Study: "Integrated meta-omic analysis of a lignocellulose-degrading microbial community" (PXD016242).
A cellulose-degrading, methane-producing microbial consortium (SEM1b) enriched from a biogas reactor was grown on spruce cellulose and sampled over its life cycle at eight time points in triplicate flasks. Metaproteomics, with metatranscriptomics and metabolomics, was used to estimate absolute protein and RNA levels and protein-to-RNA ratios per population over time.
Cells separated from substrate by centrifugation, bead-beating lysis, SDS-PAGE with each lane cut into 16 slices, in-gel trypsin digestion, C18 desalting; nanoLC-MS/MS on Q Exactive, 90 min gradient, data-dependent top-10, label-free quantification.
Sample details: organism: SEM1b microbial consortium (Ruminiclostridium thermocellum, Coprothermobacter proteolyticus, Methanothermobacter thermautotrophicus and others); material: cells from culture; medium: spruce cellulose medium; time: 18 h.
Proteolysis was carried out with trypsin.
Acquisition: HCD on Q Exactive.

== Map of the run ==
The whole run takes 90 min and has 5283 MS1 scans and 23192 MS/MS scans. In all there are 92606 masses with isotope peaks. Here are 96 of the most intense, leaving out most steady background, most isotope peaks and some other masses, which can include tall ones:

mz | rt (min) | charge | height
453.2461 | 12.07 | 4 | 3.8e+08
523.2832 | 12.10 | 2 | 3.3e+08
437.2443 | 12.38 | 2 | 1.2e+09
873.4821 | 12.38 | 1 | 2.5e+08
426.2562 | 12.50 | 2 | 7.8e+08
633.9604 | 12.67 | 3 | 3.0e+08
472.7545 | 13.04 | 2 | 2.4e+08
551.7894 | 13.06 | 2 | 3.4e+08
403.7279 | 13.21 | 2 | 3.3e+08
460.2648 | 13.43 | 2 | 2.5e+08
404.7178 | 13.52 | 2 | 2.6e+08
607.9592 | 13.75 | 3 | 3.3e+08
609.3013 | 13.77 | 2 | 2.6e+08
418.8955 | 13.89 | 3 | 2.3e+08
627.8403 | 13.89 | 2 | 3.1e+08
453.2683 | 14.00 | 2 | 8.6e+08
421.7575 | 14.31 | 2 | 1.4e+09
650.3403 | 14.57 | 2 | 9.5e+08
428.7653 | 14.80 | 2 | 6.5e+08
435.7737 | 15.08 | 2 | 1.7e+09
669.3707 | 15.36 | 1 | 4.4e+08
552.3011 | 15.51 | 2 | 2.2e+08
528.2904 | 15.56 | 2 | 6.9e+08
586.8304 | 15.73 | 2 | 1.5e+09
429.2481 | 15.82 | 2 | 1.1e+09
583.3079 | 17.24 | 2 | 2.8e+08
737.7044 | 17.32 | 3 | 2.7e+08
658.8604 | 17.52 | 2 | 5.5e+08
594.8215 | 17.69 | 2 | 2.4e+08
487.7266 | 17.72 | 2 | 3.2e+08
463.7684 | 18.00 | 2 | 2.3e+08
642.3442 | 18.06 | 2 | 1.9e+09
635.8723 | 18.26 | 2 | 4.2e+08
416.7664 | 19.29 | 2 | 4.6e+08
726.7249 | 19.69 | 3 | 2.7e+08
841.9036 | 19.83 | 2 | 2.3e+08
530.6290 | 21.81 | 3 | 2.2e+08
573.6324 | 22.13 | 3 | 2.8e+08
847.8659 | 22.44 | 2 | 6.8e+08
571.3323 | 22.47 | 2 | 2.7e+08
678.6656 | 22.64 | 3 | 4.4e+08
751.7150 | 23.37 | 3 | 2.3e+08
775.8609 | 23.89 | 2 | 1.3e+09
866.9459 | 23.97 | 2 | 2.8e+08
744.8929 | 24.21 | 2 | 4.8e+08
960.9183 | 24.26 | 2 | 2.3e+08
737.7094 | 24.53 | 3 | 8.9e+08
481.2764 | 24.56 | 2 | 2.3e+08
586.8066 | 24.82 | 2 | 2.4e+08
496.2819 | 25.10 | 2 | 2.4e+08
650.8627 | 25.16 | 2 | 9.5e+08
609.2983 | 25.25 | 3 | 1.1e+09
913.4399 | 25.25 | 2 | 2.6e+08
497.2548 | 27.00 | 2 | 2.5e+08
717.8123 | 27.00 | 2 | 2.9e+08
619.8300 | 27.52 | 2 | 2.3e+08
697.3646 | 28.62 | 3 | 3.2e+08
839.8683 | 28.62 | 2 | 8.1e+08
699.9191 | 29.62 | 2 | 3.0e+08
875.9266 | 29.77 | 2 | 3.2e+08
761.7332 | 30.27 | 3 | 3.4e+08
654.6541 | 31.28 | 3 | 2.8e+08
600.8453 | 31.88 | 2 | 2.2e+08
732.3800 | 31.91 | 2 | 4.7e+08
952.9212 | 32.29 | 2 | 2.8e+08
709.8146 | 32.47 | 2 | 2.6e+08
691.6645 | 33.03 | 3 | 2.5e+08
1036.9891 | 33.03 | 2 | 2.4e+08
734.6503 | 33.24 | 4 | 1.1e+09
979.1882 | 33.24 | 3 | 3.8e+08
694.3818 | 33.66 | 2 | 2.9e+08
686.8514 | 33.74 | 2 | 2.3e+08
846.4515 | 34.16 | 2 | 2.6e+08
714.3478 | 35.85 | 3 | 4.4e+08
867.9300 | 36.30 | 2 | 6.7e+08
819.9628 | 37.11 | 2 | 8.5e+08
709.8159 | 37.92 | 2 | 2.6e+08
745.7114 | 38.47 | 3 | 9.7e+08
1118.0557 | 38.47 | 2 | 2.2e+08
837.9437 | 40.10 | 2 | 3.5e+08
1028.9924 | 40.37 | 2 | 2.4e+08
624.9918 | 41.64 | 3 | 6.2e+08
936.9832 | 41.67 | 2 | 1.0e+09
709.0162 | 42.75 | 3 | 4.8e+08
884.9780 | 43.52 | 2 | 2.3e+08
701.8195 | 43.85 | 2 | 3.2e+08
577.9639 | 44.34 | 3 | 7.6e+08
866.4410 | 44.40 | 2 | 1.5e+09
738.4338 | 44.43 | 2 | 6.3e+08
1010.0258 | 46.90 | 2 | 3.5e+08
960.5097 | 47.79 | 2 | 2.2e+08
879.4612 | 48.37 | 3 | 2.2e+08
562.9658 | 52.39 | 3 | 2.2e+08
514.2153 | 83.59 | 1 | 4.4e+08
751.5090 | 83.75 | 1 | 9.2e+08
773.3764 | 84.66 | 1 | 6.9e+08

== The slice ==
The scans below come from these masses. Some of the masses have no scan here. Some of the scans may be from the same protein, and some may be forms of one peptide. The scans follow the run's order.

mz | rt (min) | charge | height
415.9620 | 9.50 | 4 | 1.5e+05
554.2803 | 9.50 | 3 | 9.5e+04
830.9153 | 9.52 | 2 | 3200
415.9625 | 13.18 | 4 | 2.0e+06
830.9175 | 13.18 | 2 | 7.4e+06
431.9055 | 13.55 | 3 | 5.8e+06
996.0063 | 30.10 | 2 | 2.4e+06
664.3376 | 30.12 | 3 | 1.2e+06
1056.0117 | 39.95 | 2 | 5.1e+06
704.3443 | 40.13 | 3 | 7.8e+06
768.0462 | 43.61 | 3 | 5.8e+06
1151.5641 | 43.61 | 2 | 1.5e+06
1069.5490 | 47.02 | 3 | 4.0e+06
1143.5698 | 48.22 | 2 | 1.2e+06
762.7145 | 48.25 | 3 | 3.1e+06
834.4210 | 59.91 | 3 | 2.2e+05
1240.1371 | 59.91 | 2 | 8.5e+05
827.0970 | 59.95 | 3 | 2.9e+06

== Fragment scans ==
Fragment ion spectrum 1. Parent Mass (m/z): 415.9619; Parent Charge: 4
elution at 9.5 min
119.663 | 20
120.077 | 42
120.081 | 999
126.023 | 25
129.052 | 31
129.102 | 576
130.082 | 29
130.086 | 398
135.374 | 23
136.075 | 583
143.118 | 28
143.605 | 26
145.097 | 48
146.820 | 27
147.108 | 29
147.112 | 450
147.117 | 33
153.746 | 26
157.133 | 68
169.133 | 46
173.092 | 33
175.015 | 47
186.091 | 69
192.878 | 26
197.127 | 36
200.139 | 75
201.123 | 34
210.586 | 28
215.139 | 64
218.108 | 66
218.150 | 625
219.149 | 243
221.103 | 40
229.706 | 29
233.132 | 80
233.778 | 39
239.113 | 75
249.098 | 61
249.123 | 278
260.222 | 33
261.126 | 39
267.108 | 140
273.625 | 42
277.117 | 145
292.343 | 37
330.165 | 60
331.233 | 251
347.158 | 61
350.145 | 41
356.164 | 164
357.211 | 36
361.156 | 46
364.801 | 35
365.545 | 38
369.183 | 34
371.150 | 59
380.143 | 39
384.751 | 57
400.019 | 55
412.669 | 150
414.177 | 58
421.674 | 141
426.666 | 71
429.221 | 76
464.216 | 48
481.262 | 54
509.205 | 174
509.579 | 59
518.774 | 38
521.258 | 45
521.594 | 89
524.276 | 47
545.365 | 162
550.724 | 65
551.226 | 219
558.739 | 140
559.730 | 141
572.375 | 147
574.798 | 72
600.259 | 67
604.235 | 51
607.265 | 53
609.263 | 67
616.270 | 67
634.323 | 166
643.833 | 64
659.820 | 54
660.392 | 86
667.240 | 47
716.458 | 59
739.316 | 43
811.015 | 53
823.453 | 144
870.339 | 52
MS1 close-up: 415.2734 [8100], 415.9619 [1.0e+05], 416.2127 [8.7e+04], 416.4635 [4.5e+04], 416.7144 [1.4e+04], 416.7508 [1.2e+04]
Rank 1: VFEHTSHYDTLIAK, high, 99%
From: Bifunctional purine biosynthesis protein PurH (purH, A3DEU9, Acetivibrio thermocellus)
Fragment assignments:
mz,ion
120.081,F immonium
129.102,y1-H2O
130.086,y1-NH3
136.075,Y immonium
147.112,y1
197.127,int TL-H2O
200.139,y2-H2O
201.123,y2-NH3
215.139,int TL
218.150,y2
219.149,a2
221.103,int HT-H2O
239.113,int HT
249.098,int EH-H2O
249.123,int FE-CO
267.108,int EH
277.117,int FE
330.165,int DTL
331.233,y3
380.143,int YDT
414.177,int FEH
429.221,y11^3
521.258,y13^3
524.276,y9^2
545.365,y5
558.739,b9^2
574.798,y10^2
600.259,b10-H2O^2
609.263,b10^2
634.323,y11-H2O^2
660.392,y6
823.453,y7

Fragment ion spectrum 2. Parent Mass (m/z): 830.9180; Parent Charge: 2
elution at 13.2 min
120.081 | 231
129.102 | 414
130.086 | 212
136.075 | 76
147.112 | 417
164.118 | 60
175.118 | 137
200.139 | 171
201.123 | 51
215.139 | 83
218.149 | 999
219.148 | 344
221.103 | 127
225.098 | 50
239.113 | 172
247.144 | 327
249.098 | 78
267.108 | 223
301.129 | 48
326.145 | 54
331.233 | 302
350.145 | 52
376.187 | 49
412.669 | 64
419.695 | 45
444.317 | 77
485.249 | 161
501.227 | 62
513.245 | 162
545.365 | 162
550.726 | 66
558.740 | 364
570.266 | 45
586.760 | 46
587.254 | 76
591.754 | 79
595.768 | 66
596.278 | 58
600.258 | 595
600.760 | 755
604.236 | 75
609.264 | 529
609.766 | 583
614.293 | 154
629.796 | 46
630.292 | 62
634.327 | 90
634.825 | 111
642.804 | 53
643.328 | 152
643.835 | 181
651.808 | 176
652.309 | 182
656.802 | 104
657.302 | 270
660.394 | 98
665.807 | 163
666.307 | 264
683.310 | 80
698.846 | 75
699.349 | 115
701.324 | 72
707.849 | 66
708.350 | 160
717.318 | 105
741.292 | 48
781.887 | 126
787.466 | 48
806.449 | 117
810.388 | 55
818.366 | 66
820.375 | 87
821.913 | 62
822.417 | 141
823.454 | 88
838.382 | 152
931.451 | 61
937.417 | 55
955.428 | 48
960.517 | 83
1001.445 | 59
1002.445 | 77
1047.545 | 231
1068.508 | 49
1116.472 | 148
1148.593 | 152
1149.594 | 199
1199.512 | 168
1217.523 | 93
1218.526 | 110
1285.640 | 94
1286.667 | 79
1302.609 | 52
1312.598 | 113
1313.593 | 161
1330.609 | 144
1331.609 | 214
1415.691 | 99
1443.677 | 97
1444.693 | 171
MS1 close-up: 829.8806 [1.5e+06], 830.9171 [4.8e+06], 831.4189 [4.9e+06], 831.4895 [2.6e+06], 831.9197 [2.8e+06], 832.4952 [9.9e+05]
Same neutral mass as scan 1, in a different charge state, but 4 min later. Shared peaks include that scan's b9^2, b10^2, y1, y2, y3, y5, y6 and y7.
Rank 1: VFEHTSHYDTLIAK, high, 99%
From: Bifunctional purine biosynthesis protein PurH (purH, A3DEU9, Acetivibrio thermocellus)
Fragment assignments:
mz,ion
120.081,F immonium
129.102,y1-H2O
130.086,y1-NH3
136.075,Y immonium
147.112,y1
200.139,y2-H2O
201.123,y2-NH3
215.139,int TL
218.149,y2
219.148,a2
221.103,int HT-H2O
225.098,int SH
239.113,int HT
247.144,b2
249.098,int EH-H2O
267.108,int EH
301.129,int HY
326.145,int HTS
331.233,y3
376.187,b3
419.695,b7^2
444.317,y4
485.249,a4
501.227,b8^2
513.245,b4
545.365,y5
558.740,b9^2
596.278,b5-H2O
600.258,b10-H2O^2
600.760,b10-H2O^2 M+1
609.264,b10^2
609.766,b10^2 M+1
614.293,b5
634.327,y11-H2O^2
634.825,y11-H2O^2 M+1
643.328,y11^2
643.835,y11^2 M+1
656.802,b11-H2O^2
660.394,y6
665.807,b11^2
666.307,b11^2 M+1
683.310,b6-H2O
698.846,y12-H2O^2
699.349,y12-H2O^2 M+1
701.324,b6
707.849,y12^2
810.388,a7
820.375,b7-H2O
821.913,precursor-H2O^2
823.454,y7
838.382,b7
960.517,y8
1001.445,b8
1047.545,y9
1116.472,b9
1148.593,y10
1149.594,y10 M+1
1199.512,b10-H2O
1217.523,b10
1218.526,b10 M+1
1285.640,y11
1302.609,a11
1312.598,b11-H2O
1313.593,b11-H2O M+1
1330.609,b11
1331.609,b11 M+1
1415.691,a12
1443.677,b12

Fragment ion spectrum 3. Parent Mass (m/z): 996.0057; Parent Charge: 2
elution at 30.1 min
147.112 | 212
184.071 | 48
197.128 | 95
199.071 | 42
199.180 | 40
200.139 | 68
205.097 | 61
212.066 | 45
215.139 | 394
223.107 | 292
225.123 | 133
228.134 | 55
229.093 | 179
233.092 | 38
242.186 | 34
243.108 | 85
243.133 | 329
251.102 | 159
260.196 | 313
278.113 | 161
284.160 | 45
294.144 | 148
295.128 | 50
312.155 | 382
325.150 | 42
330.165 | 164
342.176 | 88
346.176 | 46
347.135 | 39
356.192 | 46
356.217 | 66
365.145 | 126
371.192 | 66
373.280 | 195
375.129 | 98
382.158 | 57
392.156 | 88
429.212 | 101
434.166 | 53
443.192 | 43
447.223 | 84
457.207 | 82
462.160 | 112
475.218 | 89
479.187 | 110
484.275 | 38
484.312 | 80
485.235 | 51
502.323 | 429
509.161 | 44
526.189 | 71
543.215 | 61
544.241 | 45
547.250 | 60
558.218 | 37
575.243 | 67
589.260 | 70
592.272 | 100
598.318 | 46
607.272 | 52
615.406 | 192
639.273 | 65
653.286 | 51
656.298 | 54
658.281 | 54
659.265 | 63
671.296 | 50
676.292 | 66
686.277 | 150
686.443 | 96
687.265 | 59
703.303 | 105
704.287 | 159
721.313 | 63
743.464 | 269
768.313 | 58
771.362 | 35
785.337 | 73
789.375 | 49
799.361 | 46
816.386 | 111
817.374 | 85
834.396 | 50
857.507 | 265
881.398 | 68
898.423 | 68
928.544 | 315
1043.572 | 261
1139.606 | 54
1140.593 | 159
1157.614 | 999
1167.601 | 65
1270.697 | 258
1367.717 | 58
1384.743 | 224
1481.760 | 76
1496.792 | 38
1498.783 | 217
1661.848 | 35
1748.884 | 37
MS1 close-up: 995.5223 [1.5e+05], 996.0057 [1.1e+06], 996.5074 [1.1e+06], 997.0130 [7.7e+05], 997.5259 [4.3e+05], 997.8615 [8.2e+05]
Rank 1: ELSYNNINDANGAIEIIK, high, 99%
From: Bifunctional purine biosynthesis protein PurH (purH, A3DEU9, Acetivibrio thermocellus)
Fragment assignments:
mz,ion
147.112,y1
200.139,int NI-CO
215.139,a2
223.107,int SY-CO
225.123,b2-H2O
228.134,int NI
229.093,int NN
233.092,int SY-H2O
242.186,y2-H2O
243.108,int ANG
243.133,b2
251.102,int SY
260.196,y2
278.113,int YN
312.155,b3-H2O
330.165,b3
342.176,int NNI
347.135,int SYN-H2O
356.192,int NGAI
356.217,int IEI
365.145,int SYN
371.192,int GAIE
373.280,y3
392.156,int YNN
457.207,int NIND
475.218,b4-H2O
479.187,int SYNN
484.312,y4-H2O
502.323,y4
589.260,b5-H2O
607.272,b5
615.406,y5
686.443,y6
703.303,b6-H2O
704.287,b6-NH3
721.313,b6
743.464,y7
816.386,b7-H2O
817.374,b7-NH3
834.396,b7
857.507,y8
928.544,y9
1043.572,y10
1139.606,y11-H2O
1140.593,y11-NH3
1157.614,y11
1270.697,y12
1367.717,y13-NH3
1384.743,y13
1481.760,y14-NH3
1498.783,y14
1661.848,y15
1748.884,y16

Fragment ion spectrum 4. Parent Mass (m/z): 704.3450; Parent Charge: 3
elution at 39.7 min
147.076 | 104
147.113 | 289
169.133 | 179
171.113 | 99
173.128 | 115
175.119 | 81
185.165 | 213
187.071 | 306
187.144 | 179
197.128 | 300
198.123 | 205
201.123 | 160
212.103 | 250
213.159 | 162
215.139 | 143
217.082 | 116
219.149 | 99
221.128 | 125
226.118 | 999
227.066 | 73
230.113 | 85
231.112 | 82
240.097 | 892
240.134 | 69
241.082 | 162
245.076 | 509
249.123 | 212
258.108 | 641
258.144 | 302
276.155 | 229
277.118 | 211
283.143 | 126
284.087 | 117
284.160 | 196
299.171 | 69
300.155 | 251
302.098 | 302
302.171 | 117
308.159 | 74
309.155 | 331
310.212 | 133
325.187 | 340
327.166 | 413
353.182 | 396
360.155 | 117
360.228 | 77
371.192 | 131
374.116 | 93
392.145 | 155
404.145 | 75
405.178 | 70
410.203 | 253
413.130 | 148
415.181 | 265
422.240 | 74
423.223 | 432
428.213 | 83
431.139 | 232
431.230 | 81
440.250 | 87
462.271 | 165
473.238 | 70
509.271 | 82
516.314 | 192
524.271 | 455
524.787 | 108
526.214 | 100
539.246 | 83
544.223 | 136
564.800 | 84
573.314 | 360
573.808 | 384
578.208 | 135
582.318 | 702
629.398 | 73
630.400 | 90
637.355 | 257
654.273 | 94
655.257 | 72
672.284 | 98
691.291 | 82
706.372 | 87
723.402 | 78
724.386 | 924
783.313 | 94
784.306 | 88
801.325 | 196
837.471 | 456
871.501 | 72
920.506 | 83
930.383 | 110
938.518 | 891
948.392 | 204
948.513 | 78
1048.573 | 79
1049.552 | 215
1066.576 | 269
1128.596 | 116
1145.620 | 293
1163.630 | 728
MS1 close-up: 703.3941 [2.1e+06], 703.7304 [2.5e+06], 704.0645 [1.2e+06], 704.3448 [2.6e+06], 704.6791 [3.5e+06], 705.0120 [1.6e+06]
Rank 1: EQIGEDEFPQTLSLTFEK, high, 99%
From: Bifunctional purine biosynthesis protein PurH (purH, A3DEU9, Acetivibrio thermocellus)
Fragment assignments:
mz,ion
147.113,y1
171.113,int IG
173.128,int LS-CO
187.071,int GE
187.144,int TL-CO
197.128,int TL-H2O
198.123,int PQ-CO
201.123,int LS
215.139,int TL
217.082,int ED-CO
221.128,int TF-CO
226.118,int PQ
227.066,int ED-H2O
230.113,a2
231.112,int TF-H2O
240.097,b2-H2O
241.082,b2-NH3
245.076,int ED
249.123,int TF
258.108,b2
258.144,y2-H2O
276.155,y2
277.118,int EF
284.087,int GED-H2O
284.160,int TLS-H2O
299.171,int QIG
300.155,int IGE
302.098,int GED
302.171,int TLS
309.155,int PQT-H2O
327.166,int PQT
353.182,b3-H2O
371.192,b3
374.116,int EDE
392.145,int DEF
410.203,b4-H2O
415.181,int IGED
423.223,y3
428.213,b4
431.139,int GEDE
440.250,int PQTL
524.271,y4
524.787,y9-H2O^2
539.246,b5-H2O
573.314,y10-H2O^2
573.808,y10-NH3^2
582.318,y10^2
637.355,y5
654.273,b6-H2O
655.257,b6-NH3
672.284,b6
706.372,y6-H2O
724.386,y6
783.313,b7-H2O
801.325,b7
837.471,y7
920.506,y8-H2O
930.383,b8-H2O
938.518,y8
948.392,b8
1048.573,y9-H2O
1049.552,y9-NH3
1066.576,y9
1145.620,y10-H2O
1163.630,y10

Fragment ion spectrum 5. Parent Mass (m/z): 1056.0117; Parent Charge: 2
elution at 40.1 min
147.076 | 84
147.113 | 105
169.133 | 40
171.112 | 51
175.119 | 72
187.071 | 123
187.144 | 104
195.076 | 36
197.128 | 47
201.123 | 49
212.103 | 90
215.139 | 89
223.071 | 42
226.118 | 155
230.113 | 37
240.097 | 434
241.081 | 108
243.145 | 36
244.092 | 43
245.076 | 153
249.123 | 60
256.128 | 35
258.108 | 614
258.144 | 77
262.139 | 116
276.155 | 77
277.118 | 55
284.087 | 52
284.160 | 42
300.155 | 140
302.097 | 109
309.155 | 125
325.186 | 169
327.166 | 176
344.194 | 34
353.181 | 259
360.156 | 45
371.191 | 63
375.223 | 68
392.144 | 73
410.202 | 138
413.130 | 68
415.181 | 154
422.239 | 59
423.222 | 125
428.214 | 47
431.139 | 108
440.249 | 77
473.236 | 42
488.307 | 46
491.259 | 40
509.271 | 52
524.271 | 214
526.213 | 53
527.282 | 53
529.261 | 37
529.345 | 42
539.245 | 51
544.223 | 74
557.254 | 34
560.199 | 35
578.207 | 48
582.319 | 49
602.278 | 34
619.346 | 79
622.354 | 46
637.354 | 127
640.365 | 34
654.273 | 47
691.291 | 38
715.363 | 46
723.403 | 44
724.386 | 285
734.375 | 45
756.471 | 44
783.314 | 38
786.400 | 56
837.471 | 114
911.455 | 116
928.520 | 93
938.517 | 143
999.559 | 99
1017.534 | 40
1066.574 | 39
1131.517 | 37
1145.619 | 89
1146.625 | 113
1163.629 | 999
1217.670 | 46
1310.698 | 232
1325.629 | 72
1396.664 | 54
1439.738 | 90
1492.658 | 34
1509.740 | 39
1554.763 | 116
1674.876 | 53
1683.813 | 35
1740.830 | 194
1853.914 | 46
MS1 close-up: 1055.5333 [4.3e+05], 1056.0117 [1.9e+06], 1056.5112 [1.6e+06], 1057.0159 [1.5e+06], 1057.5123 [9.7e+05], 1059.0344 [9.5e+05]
The same neutral mass as scan 4, in a different charge state and at about the same time. Shared peaks include that scan's y4, y5, y6, y7, y8, y9, y10 and y10^2.
Rank 1: EQIGEDEFPQTLSLTFEK, high, 99%
From: Bifunctional purine biosynthesis protein PurH (purH, A3DEU9, Acetivibrio thermocellus)
Fragment assignments:
mz,ion
147.113,y1
171.112,int IG
187.071,int GE
187.144,int TL-CO
197.128,int TL-H2O
201.123,int LS
215.139,int TL
226.118,int PQ
230.113,a2
240.097,b2-H2O
241.081,b2-NH3
245.076,int ED
249.123,int TF
258.108,b2
258.144,y2-H2O
276.155,y2
277.118,int EF
284.087,int GED-H2O
300.155,int IGE
302.097,int GED
309.155,int PQT-H2O
327.166,int PQT
353.181,b3-H2O
371.191,b3
392.144,int DEF
410.202,b4-H2O
415.181,int IGED
423.222,y3
428.214,b4
431.139,int GEDE
440.249,int PQTL
524.271,y4
527.282,int PQTLS
529.261,a5
539.245,b5-H2O
557.254,b5
582.319,y10^2
619.346,y5-H2O
637.354,y5
640.365,int PQTLSL
654.273,b6-H2O
724.386,y6
783.314,b7-H2O
837.471,y7
938.517,y8
1066.574,y9
1145.619,y10-H2O
1146.625,y10-H2O M+1
1163.629,y10
1310.698,y11
1439.738,y12
1554.763,y13
1683.813,y14
1740.830,y15
1853.914,y16

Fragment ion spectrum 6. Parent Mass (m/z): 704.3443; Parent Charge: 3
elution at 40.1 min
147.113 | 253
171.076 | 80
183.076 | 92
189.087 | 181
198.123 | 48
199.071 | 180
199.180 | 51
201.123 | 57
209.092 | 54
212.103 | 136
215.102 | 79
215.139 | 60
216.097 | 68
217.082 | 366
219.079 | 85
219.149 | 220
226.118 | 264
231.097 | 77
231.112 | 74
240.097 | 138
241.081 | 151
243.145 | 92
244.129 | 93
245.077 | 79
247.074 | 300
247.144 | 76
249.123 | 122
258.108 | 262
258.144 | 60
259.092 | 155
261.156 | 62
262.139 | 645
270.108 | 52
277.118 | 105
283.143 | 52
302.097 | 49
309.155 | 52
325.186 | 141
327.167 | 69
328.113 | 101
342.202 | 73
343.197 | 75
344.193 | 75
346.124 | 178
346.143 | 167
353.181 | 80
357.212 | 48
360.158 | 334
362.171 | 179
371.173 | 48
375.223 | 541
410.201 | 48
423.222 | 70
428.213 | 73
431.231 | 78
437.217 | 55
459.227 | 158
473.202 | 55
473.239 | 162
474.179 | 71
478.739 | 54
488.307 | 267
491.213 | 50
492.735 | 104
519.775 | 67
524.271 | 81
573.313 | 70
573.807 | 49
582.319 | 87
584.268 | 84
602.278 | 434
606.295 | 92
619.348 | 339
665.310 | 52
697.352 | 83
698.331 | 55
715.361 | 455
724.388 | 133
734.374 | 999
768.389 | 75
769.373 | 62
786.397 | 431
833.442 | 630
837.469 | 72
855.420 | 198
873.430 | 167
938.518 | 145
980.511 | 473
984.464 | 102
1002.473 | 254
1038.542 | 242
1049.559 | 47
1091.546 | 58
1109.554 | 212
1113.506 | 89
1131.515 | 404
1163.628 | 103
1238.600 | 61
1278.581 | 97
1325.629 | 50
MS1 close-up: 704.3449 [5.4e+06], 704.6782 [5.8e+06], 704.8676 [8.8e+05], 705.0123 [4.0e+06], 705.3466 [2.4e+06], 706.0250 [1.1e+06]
Same precursor as scan 4 and at about the same time. Recurring here: scan 4's y1, y3, y4, y6, y7, y8, y10 and y10^2.
Rank 1: EQIGEDEFPQTLSLTFEK, high, 99%
From: Bifunctional purine biosynthesis protein PurH (purH, A3DEU9, Acetivibrio thermocellus)
Fragment assignments:
mz,ion
147.113,y1
240.097,b2-H2O
241.081,b2-NH3
258.108,b2
258.144,y2-H2O
343.197,a3
353.181,b3-H2O
410.201,b4-H2O
423.222,y3
428.213,b4
524.271,y4
573.313,y10-H2O^2
573.807,y10-NH3^2
582.319,y10^2
619.348,y5-H2O
724.388,y6
769.373,y13-NH3^2
837.469,y7
938.518,y8
1049.559,y9-NH3
1163.628,y10

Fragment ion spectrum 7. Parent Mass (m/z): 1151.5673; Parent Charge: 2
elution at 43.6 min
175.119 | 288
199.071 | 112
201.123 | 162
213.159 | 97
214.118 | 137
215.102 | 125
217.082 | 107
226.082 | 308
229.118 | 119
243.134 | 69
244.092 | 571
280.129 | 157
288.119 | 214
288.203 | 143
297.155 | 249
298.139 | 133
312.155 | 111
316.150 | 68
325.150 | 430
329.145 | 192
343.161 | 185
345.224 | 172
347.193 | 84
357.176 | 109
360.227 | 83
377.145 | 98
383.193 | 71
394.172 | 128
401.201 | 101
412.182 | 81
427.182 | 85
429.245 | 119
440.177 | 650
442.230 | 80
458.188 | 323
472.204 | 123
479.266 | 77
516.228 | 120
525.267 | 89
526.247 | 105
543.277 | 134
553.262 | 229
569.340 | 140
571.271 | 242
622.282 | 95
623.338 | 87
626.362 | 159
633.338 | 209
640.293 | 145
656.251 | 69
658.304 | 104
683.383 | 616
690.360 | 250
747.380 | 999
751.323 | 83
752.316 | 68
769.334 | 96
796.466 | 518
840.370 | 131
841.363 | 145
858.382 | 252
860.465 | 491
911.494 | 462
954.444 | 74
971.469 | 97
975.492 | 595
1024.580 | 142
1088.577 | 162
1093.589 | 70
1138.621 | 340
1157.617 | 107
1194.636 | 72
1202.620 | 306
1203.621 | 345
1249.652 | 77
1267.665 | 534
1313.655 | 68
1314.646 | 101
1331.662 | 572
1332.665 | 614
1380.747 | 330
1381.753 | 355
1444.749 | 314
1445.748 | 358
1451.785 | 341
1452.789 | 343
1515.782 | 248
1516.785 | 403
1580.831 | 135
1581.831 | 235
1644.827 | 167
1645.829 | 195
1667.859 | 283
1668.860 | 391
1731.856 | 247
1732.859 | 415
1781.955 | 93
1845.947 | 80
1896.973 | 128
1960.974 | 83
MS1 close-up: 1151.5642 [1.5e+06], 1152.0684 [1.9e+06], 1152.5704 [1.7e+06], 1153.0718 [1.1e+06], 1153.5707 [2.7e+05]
Rank 1: ENVDLSEAIENIDIGGPTM[Oxidation]IR, high, 99%
From: Bifunctional purine biosynthesis protein PurH (purH, A3DEU9, Acetivibrio thermocellus)
Fragment assignments:
mz,ion
175.119,y1
199.071,int SE-H2O
201.123,int LS
214.118,int NV
215.102,int VD
217.082,int SE
226.082,b2-H2O
229.118,int DL
243.134,int IE
244.092,b2
288.119,int SEA
288.203,y2
298.139,int DLS-H2O
316.150,int DLS
325.150,b3-H2O
329.145,int NVD
343.161,b3
357.176,int IEN
401.201,int LSEA
440.177,b4-H2O
442.230,int NVDL
458.188,b4
472.204,int ENID
543.277,a5
553.262,b5-H2O
569.340,y5-CH4SO
571.271,b5
626.362,y6-CH4SO
633.338,y5
640.293,b6-H2O
658.304,b6
683.383,y7-CH4SO
690.360,y6
747.380,y7
769.334,b7-H2O
796.466,y8-CH4SO
840.370,b8-H2O
841.363,b8-NH3
858.382,b8
860.465,y8
911.494,y9-CH4SO
954.444,b9-NH3
971.469,b9
975.492,y9
1024.580,y10-CH4SO
1088.577,y10
1138.621,y11-CH4SO
1202.620,y11
1203.621,y11 M+1
1267.665,y12-CH4SO
1313.655,y12-H2O
1314.646,y12-NH3
1331.662,y12
1332.665,y12 M+1
1380.747,y13-CH4SO
1381.753,y13-CH4SO M+1
1444.749,y13
1445.748,y13 M+1
1451.785,y14-CH4SO
1452.789,y14-CH4SO M+1
1515.782,y14
1516.785,y14 M+1
1580.831,y15-CH4SO
1581.831,y15-CH4SO M+1
1644.827,y15
1645.829,y15 M+1
1667.859,y16-CH4SO
1668.860,y16-CH4SO M+1
1731.856,y16
1732.859,y16 M+1

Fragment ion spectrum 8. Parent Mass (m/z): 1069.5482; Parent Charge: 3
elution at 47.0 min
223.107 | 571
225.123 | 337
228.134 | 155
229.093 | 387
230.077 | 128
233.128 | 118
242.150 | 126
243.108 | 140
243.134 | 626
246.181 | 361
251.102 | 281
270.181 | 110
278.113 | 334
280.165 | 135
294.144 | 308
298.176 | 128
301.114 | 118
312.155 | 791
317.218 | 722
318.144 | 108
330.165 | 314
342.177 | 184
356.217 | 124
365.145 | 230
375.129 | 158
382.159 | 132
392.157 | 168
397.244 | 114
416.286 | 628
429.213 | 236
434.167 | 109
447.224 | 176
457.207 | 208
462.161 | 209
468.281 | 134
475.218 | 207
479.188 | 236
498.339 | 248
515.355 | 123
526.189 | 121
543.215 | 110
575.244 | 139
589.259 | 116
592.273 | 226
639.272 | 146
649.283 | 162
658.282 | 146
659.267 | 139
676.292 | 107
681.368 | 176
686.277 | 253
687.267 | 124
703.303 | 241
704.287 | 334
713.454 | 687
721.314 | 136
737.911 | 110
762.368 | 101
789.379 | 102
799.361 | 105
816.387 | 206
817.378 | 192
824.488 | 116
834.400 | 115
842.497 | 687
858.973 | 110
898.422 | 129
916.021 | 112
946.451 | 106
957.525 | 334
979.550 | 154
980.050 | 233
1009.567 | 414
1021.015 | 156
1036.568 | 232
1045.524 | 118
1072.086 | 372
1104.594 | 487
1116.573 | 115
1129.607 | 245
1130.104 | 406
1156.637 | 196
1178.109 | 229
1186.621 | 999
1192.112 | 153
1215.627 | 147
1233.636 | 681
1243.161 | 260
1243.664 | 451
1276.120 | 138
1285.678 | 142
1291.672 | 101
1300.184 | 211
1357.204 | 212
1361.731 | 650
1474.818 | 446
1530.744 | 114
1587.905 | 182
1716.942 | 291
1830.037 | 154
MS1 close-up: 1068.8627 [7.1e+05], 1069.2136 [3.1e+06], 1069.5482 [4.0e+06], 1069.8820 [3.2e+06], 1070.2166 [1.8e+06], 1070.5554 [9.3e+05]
Rank 1: ELSYNNINDANGAIEIIKEFDEPTVVAVK picked at isotope +1, high, 99%
From: Bifunctional purine biosynthesis protein PurH (purH, A3DEU9, Acetivibrio thermocellus)
Fragment assignments:
mz,ion
223.107,int SY-CO
225.123,b2-H2O
228.134,int NI
229.093,int NN
230.077,int ND
242.150,int GAI
243.108,int ANG
243.134,b2
246.181,y2
251.102,int SY
270.181,int VVA
278.113,int YN
280.165,int PTV-H2O
298.176,int PTV
301.114,int NDA
312.155,b3-H2O
317.218,y3
330.165,b3
342.177,int NNI
356.217,int IEI
365.145,int SYN
392.157,int YNN
397.244,int PTVV
416.286,y4
457.207,int NIND
468.281,int PTVVA
475.218,b4-H2O
479.188,int SYNN
515.355,y5
589.259,b5-H2O
681.368,y12^2
703.303,b6-H2O
704.287,b6-NH3
713.454,y7
721.314,b6
737.911,y13^2
816.387,b7-H2O
817.378,b7-NH3
824.488,y8-H2O
834.400,b7
842.497,y8
858.973,y15^2
957.525,y9
979.550,y18^2
980.050,y18^2 M+1
1036.568,y19^2
1072.086,y20^2
1104.594,y10
1129.607,y21^2
1130.104,y21^2 M+1
1178.109,y22-NH3^2
1186.621,y22^2
1215.627,y11-H2O
1233.636,y11
1243.161,y23^2
1243.664,y23^2 M+1
1291.672,y24-NH3^2
1300.184,y24^2
1357.204,y25^2
1361.731,y12
1474.818,y13
1587.905,y14
1716.942,y15
1830.037,y16

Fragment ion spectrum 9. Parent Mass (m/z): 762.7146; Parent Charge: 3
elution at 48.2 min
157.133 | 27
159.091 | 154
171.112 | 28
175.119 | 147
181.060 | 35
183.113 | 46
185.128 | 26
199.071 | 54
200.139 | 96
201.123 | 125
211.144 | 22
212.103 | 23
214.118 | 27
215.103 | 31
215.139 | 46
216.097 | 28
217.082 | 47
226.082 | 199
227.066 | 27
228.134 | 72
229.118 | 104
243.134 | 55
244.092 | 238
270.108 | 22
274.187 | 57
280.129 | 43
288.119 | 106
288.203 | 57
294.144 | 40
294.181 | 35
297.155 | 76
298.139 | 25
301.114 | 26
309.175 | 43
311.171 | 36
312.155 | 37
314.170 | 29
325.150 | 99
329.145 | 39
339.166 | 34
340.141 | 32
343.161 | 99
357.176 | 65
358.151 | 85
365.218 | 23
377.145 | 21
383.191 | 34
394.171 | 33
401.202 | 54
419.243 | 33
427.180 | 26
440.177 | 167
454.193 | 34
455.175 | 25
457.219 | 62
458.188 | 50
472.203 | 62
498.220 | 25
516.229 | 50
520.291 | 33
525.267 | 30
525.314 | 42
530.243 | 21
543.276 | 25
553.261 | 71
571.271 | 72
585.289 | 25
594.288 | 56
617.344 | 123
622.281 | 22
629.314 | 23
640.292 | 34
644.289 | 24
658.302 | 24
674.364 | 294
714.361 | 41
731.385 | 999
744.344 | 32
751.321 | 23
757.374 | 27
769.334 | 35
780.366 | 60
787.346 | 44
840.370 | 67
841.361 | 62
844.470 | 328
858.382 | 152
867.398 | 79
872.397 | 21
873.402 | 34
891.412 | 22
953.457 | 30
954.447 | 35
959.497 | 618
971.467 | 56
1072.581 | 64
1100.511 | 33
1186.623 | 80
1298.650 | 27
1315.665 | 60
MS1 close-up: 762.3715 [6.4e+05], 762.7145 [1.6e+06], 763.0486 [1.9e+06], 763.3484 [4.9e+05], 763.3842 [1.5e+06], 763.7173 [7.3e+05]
Against scan 7, this peptide measures about 16.00 Da lighter. Shared peaks include that scan's b3, b4, b5, b6, b8, b9, y1 and y2. Moved by the same mass: that scan's y5 to 617.344, y6 to 674.364, y7 to 731.385, y8 to 844.470, y9 to 959.497.
Rank 1: ENVDLSEAIENIDIGGPTMIR, high, 99%
From: Bifunctional purine biosynthesis protein PurH (purH, A3DEU9, Acetivibrio thermocellus)
Fragment assignments:
mz,ion
157.133,int AI-CO
171.112,int IG
175.119,y1
183.113,int LS-H2O
185.128,int AI
199.071,int SE-H2O
200.139,int NI-CO
201.123,int LS
212.103,int GGP
214.118,int NV
215.103,int VD
215.139,int IE-CO
216.097,a2
217.082,int SE
226.082,b2-H2O
227.066,b2-NH3
228.134,int NI
229.118,int DL
243.134,int IE
244.092,b2
270.108,int SEA-H2O
288.119,int SEA
288.203,y2
309.175,y5^2
314.170,int EAI
325.150,b3-H2O
329.145,int NVD
339.166,int IEN-H2O
343.161,b3
357.176,int IEN
401.202,int LSEA
419.243,y3
440.177,b4-H2O
458.188,b4
472.203,int ENID
520.291,y4
543.276,a5
553.261,b5-H2O
571.271,b5
617.344,y5
640.292,b6-H2O
658.302,b6
674.364,y6
714.361,y7-NH3
731.385,y7
769.334,b7-H2O
787.346,b7
840.370,b8-H2O
841.361,b8-NH3
844.470,y8
858.382,b8
953.457,b9-H2O
954.447,b9-NH3
959.497,y9
971.467,b9
1072.581,y10
1100.511,b10
1186.623,y11
1298.650,y12-NH3
1315.665,y12

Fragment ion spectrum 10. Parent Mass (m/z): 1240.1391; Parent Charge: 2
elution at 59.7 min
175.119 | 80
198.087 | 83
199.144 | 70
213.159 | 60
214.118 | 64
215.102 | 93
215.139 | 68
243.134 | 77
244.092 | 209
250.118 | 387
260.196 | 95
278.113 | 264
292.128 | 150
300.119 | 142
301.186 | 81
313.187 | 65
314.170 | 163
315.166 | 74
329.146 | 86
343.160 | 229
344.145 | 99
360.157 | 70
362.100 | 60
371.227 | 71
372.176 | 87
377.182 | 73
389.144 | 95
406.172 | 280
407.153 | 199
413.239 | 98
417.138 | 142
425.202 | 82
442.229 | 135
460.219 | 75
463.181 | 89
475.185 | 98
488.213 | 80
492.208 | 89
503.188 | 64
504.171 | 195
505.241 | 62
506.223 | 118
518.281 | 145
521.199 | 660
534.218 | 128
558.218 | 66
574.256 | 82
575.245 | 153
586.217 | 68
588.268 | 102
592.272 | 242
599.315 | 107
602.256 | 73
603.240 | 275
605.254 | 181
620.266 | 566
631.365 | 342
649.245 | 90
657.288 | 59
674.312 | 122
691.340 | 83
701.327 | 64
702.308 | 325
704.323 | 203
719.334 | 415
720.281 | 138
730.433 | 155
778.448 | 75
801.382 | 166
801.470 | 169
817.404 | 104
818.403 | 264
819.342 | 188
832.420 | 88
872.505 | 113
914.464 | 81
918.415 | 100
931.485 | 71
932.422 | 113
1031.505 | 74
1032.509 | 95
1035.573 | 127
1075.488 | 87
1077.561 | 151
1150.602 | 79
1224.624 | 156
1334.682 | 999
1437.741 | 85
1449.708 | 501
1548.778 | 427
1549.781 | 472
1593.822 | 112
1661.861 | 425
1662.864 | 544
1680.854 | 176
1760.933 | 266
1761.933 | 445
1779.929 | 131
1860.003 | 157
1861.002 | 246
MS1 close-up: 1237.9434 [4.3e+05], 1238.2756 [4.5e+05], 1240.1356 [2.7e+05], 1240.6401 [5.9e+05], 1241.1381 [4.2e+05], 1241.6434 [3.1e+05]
Rank 1: NYQDVVVIVDPSDYAAVLEELK, high, 99%
From: Bifunctional purine biosynthesis protein PurH (purH, A3DEU9, Acetivibrio thermocellus)
Fragment assignments:
mz,ion
199.144,int VV
213.159,int VI
215.102,int DV
215.139,int LE-CO
243.134,int LE
244.092,int QD
250.118,a2
260.196,y2
278.113,b2
292.128,int YQ
300.119,int DPS
314.170,int DVV
343.160,int QDV
371.227,y3-H2O
372.176,int LEE
389.144,b3-NH3
406.172,b3
407.153,int YQD
413.239,int DVVV
442.229,int QDVV
463.181,int PSDY
503.188,b4-H2O
504.171,b4-NH3
506.223,int YQDV
518.281,y4
521.199,b4
534.218,int PSDYA
592.272,a5
602.256,b5-H2O
603.240,b5-NH3
605.254,int PSDYAA
620.266,b5
631.365,y5
691.340,a6
701.327,b6-H2O
702.308,b6-NH3
719.334,b6
730.433,y6
801.382,b7-NH3
801.470,y7
818.403,b7
872.505,y8
914.464,b8-NH3
931.485,b8
1035.573,y9
1150.602,y10
1224.624,b11-H2O
1334.682,y12
1449.708,y13
1548.778,y14
1549.781,y14 M+1
1661.861,y15
1662.864,y15 M+1
1760.933,y16
1761.933,y16 M+1
1860.003,y17
1861.002,y17 M+1
Likely co-fragmented peptide: LDDMLIVSGVNVFPSDIEYVVR (2+, m/z 1240.64): y1 175.119, b3 344.145, b4 475.185, b5 588.268, y6 778.448, y9 1077.561, y12 1437.741, y14 1593.822, y15 1680.854, y16 1779.929

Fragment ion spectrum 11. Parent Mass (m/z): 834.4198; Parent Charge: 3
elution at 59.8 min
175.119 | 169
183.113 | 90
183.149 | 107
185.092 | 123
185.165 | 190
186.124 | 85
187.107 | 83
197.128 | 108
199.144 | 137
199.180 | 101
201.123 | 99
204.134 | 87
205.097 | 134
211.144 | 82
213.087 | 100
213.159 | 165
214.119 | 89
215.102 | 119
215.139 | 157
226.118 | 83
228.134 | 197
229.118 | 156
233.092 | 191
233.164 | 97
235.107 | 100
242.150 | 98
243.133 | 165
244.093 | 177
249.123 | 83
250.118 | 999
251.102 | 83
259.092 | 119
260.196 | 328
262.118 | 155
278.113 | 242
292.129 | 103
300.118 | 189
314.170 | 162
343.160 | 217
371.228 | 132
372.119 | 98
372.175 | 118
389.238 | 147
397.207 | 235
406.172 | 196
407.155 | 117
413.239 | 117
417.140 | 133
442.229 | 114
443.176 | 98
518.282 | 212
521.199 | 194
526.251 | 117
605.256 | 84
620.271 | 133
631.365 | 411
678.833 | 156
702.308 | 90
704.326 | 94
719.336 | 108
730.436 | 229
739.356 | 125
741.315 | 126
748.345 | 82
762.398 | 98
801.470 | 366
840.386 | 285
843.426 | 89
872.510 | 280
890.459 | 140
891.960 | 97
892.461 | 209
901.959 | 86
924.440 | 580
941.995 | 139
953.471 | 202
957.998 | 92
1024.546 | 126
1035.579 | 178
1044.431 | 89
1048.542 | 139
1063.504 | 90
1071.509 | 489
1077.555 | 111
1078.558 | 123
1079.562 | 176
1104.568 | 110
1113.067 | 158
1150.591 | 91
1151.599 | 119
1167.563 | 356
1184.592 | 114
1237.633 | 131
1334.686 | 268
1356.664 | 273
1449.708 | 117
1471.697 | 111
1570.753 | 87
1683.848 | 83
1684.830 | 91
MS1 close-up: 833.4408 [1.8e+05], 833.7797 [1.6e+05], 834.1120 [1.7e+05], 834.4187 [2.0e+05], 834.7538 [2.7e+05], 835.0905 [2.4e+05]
Relative to scan 10, the neutral mass is about 21.97 Da heavier. Recurring here: scan 10's y4, y5, y6, y7, y8, y9, y10 and y12. Moved by the same mass: scan 10's y13 to 1471.697, y14 to 1570.753, y15 to 1683.848.
Rank 1: NYQDVVVIVDPSDYAAVLEELK + a sodium ion in place of a proton (+21.982 Da) (site open), fairly high, 90%
From: Bifunctional purine biosynthesis protein PurH (purH, A3DEU9, Acetivibrio thermocellus)
Fragment assignments:
mz,ion
242.150,int AAV
250.118,a2
260.196,y2
278.113,b2
300.118,int PSD
314.170,int DVV
343.160,int QDV
371.228,y3-H2O
372.175,int LEE
389.238,y3
406.172,b3
407.155,int YQD
413.239,int DVVV
442.229,int QDVV
518.282,y4
521.199,b4
605.256,int PSDYAA
620.271,b5
631.365,y5
702.308,b6-NH3
719.336,b6
730.436,y6
801.470,y7
872.510,y8
891.960,y16^2
1035.579,y9
1048.542,y19^2
1150.591,y10
1151.599,y10 M+1
1167.563,b10
1237.633,y11
1334.686,y12
1471.697,y13
1570.753,y14
1683.848,y15

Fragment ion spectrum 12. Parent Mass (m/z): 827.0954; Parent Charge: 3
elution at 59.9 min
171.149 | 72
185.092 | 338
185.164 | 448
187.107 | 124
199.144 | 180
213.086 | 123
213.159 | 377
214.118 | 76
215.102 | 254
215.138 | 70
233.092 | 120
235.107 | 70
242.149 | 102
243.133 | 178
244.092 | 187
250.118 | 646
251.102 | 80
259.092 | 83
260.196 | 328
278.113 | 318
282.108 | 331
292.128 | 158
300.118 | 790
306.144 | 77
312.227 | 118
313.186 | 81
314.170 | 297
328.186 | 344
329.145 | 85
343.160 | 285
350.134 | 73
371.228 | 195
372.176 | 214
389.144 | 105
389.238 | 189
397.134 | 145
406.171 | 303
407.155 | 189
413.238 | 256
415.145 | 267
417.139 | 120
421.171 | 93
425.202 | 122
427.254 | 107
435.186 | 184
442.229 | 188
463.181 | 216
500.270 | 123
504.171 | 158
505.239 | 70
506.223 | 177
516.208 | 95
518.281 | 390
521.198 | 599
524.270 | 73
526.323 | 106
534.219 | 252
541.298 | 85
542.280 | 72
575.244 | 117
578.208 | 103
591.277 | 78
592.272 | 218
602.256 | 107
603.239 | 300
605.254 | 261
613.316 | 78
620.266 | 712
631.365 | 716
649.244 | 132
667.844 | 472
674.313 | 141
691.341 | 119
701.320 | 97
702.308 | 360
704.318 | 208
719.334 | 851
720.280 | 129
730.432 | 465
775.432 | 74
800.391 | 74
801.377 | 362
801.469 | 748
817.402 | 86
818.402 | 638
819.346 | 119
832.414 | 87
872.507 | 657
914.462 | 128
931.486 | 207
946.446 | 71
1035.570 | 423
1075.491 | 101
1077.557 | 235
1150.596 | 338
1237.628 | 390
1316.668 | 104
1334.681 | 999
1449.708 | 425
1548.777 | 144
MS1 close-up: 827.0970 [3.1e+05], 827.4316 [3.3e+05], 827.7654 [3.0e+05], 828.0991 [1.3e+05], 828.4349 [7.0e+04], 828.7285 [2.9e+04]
Same neutral mass as scan 10, at another charge and at about the same time. The peaks in common include scan 10's y6, y7, y8, y9, y10, y12, y13 and y14.
Rank 1: NYQDVVVIVDPSDYAAVLEELK, high, 99%
From: Bifunctional purine biosynthesis protein PurH (purH, A3DEU9, Acetivibrio thermocellus)
Fragment assignments:
mz,ion
171.149,int VV-CO
185.092,int PS
185.164,int VI-CO
187.107,int DV-CO
199.144,int VV
213.086,int DP
213.159,int VI
215.102,int DV
215.138,int LE-CO
235.107,int YA
242.149,int AAV
243.133,int LE
244.092,int QD
250.118,a2
259.092,int EE
260.196,y2
278.113,b2
282.108,int DPS-H2O
292.128,int YQ
300.118,int DPS
306.144,int YAA
312.227,int VVI
314.170,int DVV
328.186,int IVD
343.160,int QDV
350.134,int DYA
371.228,y3-H2O
372.176,int LEE
389.144,b3-NH3
389.238,y3
406.171,b3
407.155,int YQD
413.238,int DVVV
415.145,int DPSD
421.171,int DYAA
427.254,int VIVD
442.229,int QDVV
463.181,int PSDY
500.270,y4-H2O
504.171,b4-NH3
506.223,int YQDV
518.281,y4
521.198,b4
534.219,int PSDYA
592.272,a5
602.256,b5-H2O
603.239,b5-NH3
605.254,int PSDYAA
620.266,b5
631.365,y5
667.844,y12^2
691.341,a6
701.320,b6-H2O
702.308,b6-NH3
719.334,b6
730.432,y6
800.391,b7-H2O
801.377,b7-NH3
801.469,y7
818.402,b7
872.507,y8
914.462,b8-NH3
931.486,b8
1035.570,y9
1150.596,y10
1237.628,y11
1316.668,y12-H2O
1334.681,y12
1449.708,y13
1548.777,y14

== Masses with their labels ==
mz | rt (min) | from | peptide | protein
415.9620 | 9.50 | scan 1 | VFEHTSHYDTLIAK | purH
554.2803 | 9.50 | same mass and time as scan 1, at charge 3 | VFEHTSHYDTLIAK | purH
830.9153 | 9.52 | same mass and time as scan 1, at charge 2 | VFEHTSHYDTLIAK | purH
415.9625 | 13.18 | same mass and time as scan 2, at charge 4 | VFEHTSHYDTLIAK | purH
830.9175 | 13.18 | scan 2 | VFEHTSHYDTLIAK | purH
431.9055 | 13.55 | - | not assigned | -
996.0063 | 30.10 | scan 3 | ELSYNNINDANGAIEIIK | purH
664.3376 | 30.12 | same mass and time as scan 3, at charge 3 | ELSYNNINDANGAIEIIK | purH
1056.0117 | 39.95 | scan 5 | EQIGEDEFPQTLSLTFEK | purH
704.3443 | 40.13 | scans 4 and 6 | EQIGEDEFPQTLSLTFEK | purH
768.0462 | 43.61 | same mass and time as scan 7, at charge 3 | ENVDLSEAIENIDIGGPTM[Oxidation]IR | purH
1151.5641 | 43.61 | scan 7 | ENVDLSEAIENIDIGGPTM[Oxidation]IR | purH
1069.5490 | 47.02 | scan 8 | ELSYNNINDANGAIEIIKEFDEPTVVAVK picked at isotope +1 | purH
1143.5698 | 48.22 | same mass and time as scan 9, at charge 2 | ENVDLSEAIENIDIGGPTMIR | purH
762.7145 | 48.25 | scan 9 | ENVDLSEAIENIDIGGPTMIR | purH
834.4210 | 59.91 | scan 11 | NYQDVVVIVDPSDYAAVLEELK and a sodium ion in place of a proton (+21.982 Da), position not fixed by the fragments | purH
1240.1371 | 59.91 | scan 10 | NYQDVVVIVDPSDYAAVLEELK | purH
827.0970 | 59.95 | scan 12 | NYQDVVVIVDPSDYAAVLEELK | purH

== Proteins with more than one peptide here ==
- Scans 1, 2, 3, 4, 5, 6, 7, 8, 9, 10, 11 and 12: 6 peptides of Bifunctional purine biosynthesis protein PurH (purH, A3DEU9, Acetivibrio thermocellus). These scans cover residues 112-132, 137-158, 175-188, 192-209 and 246-274 of its 514 residues.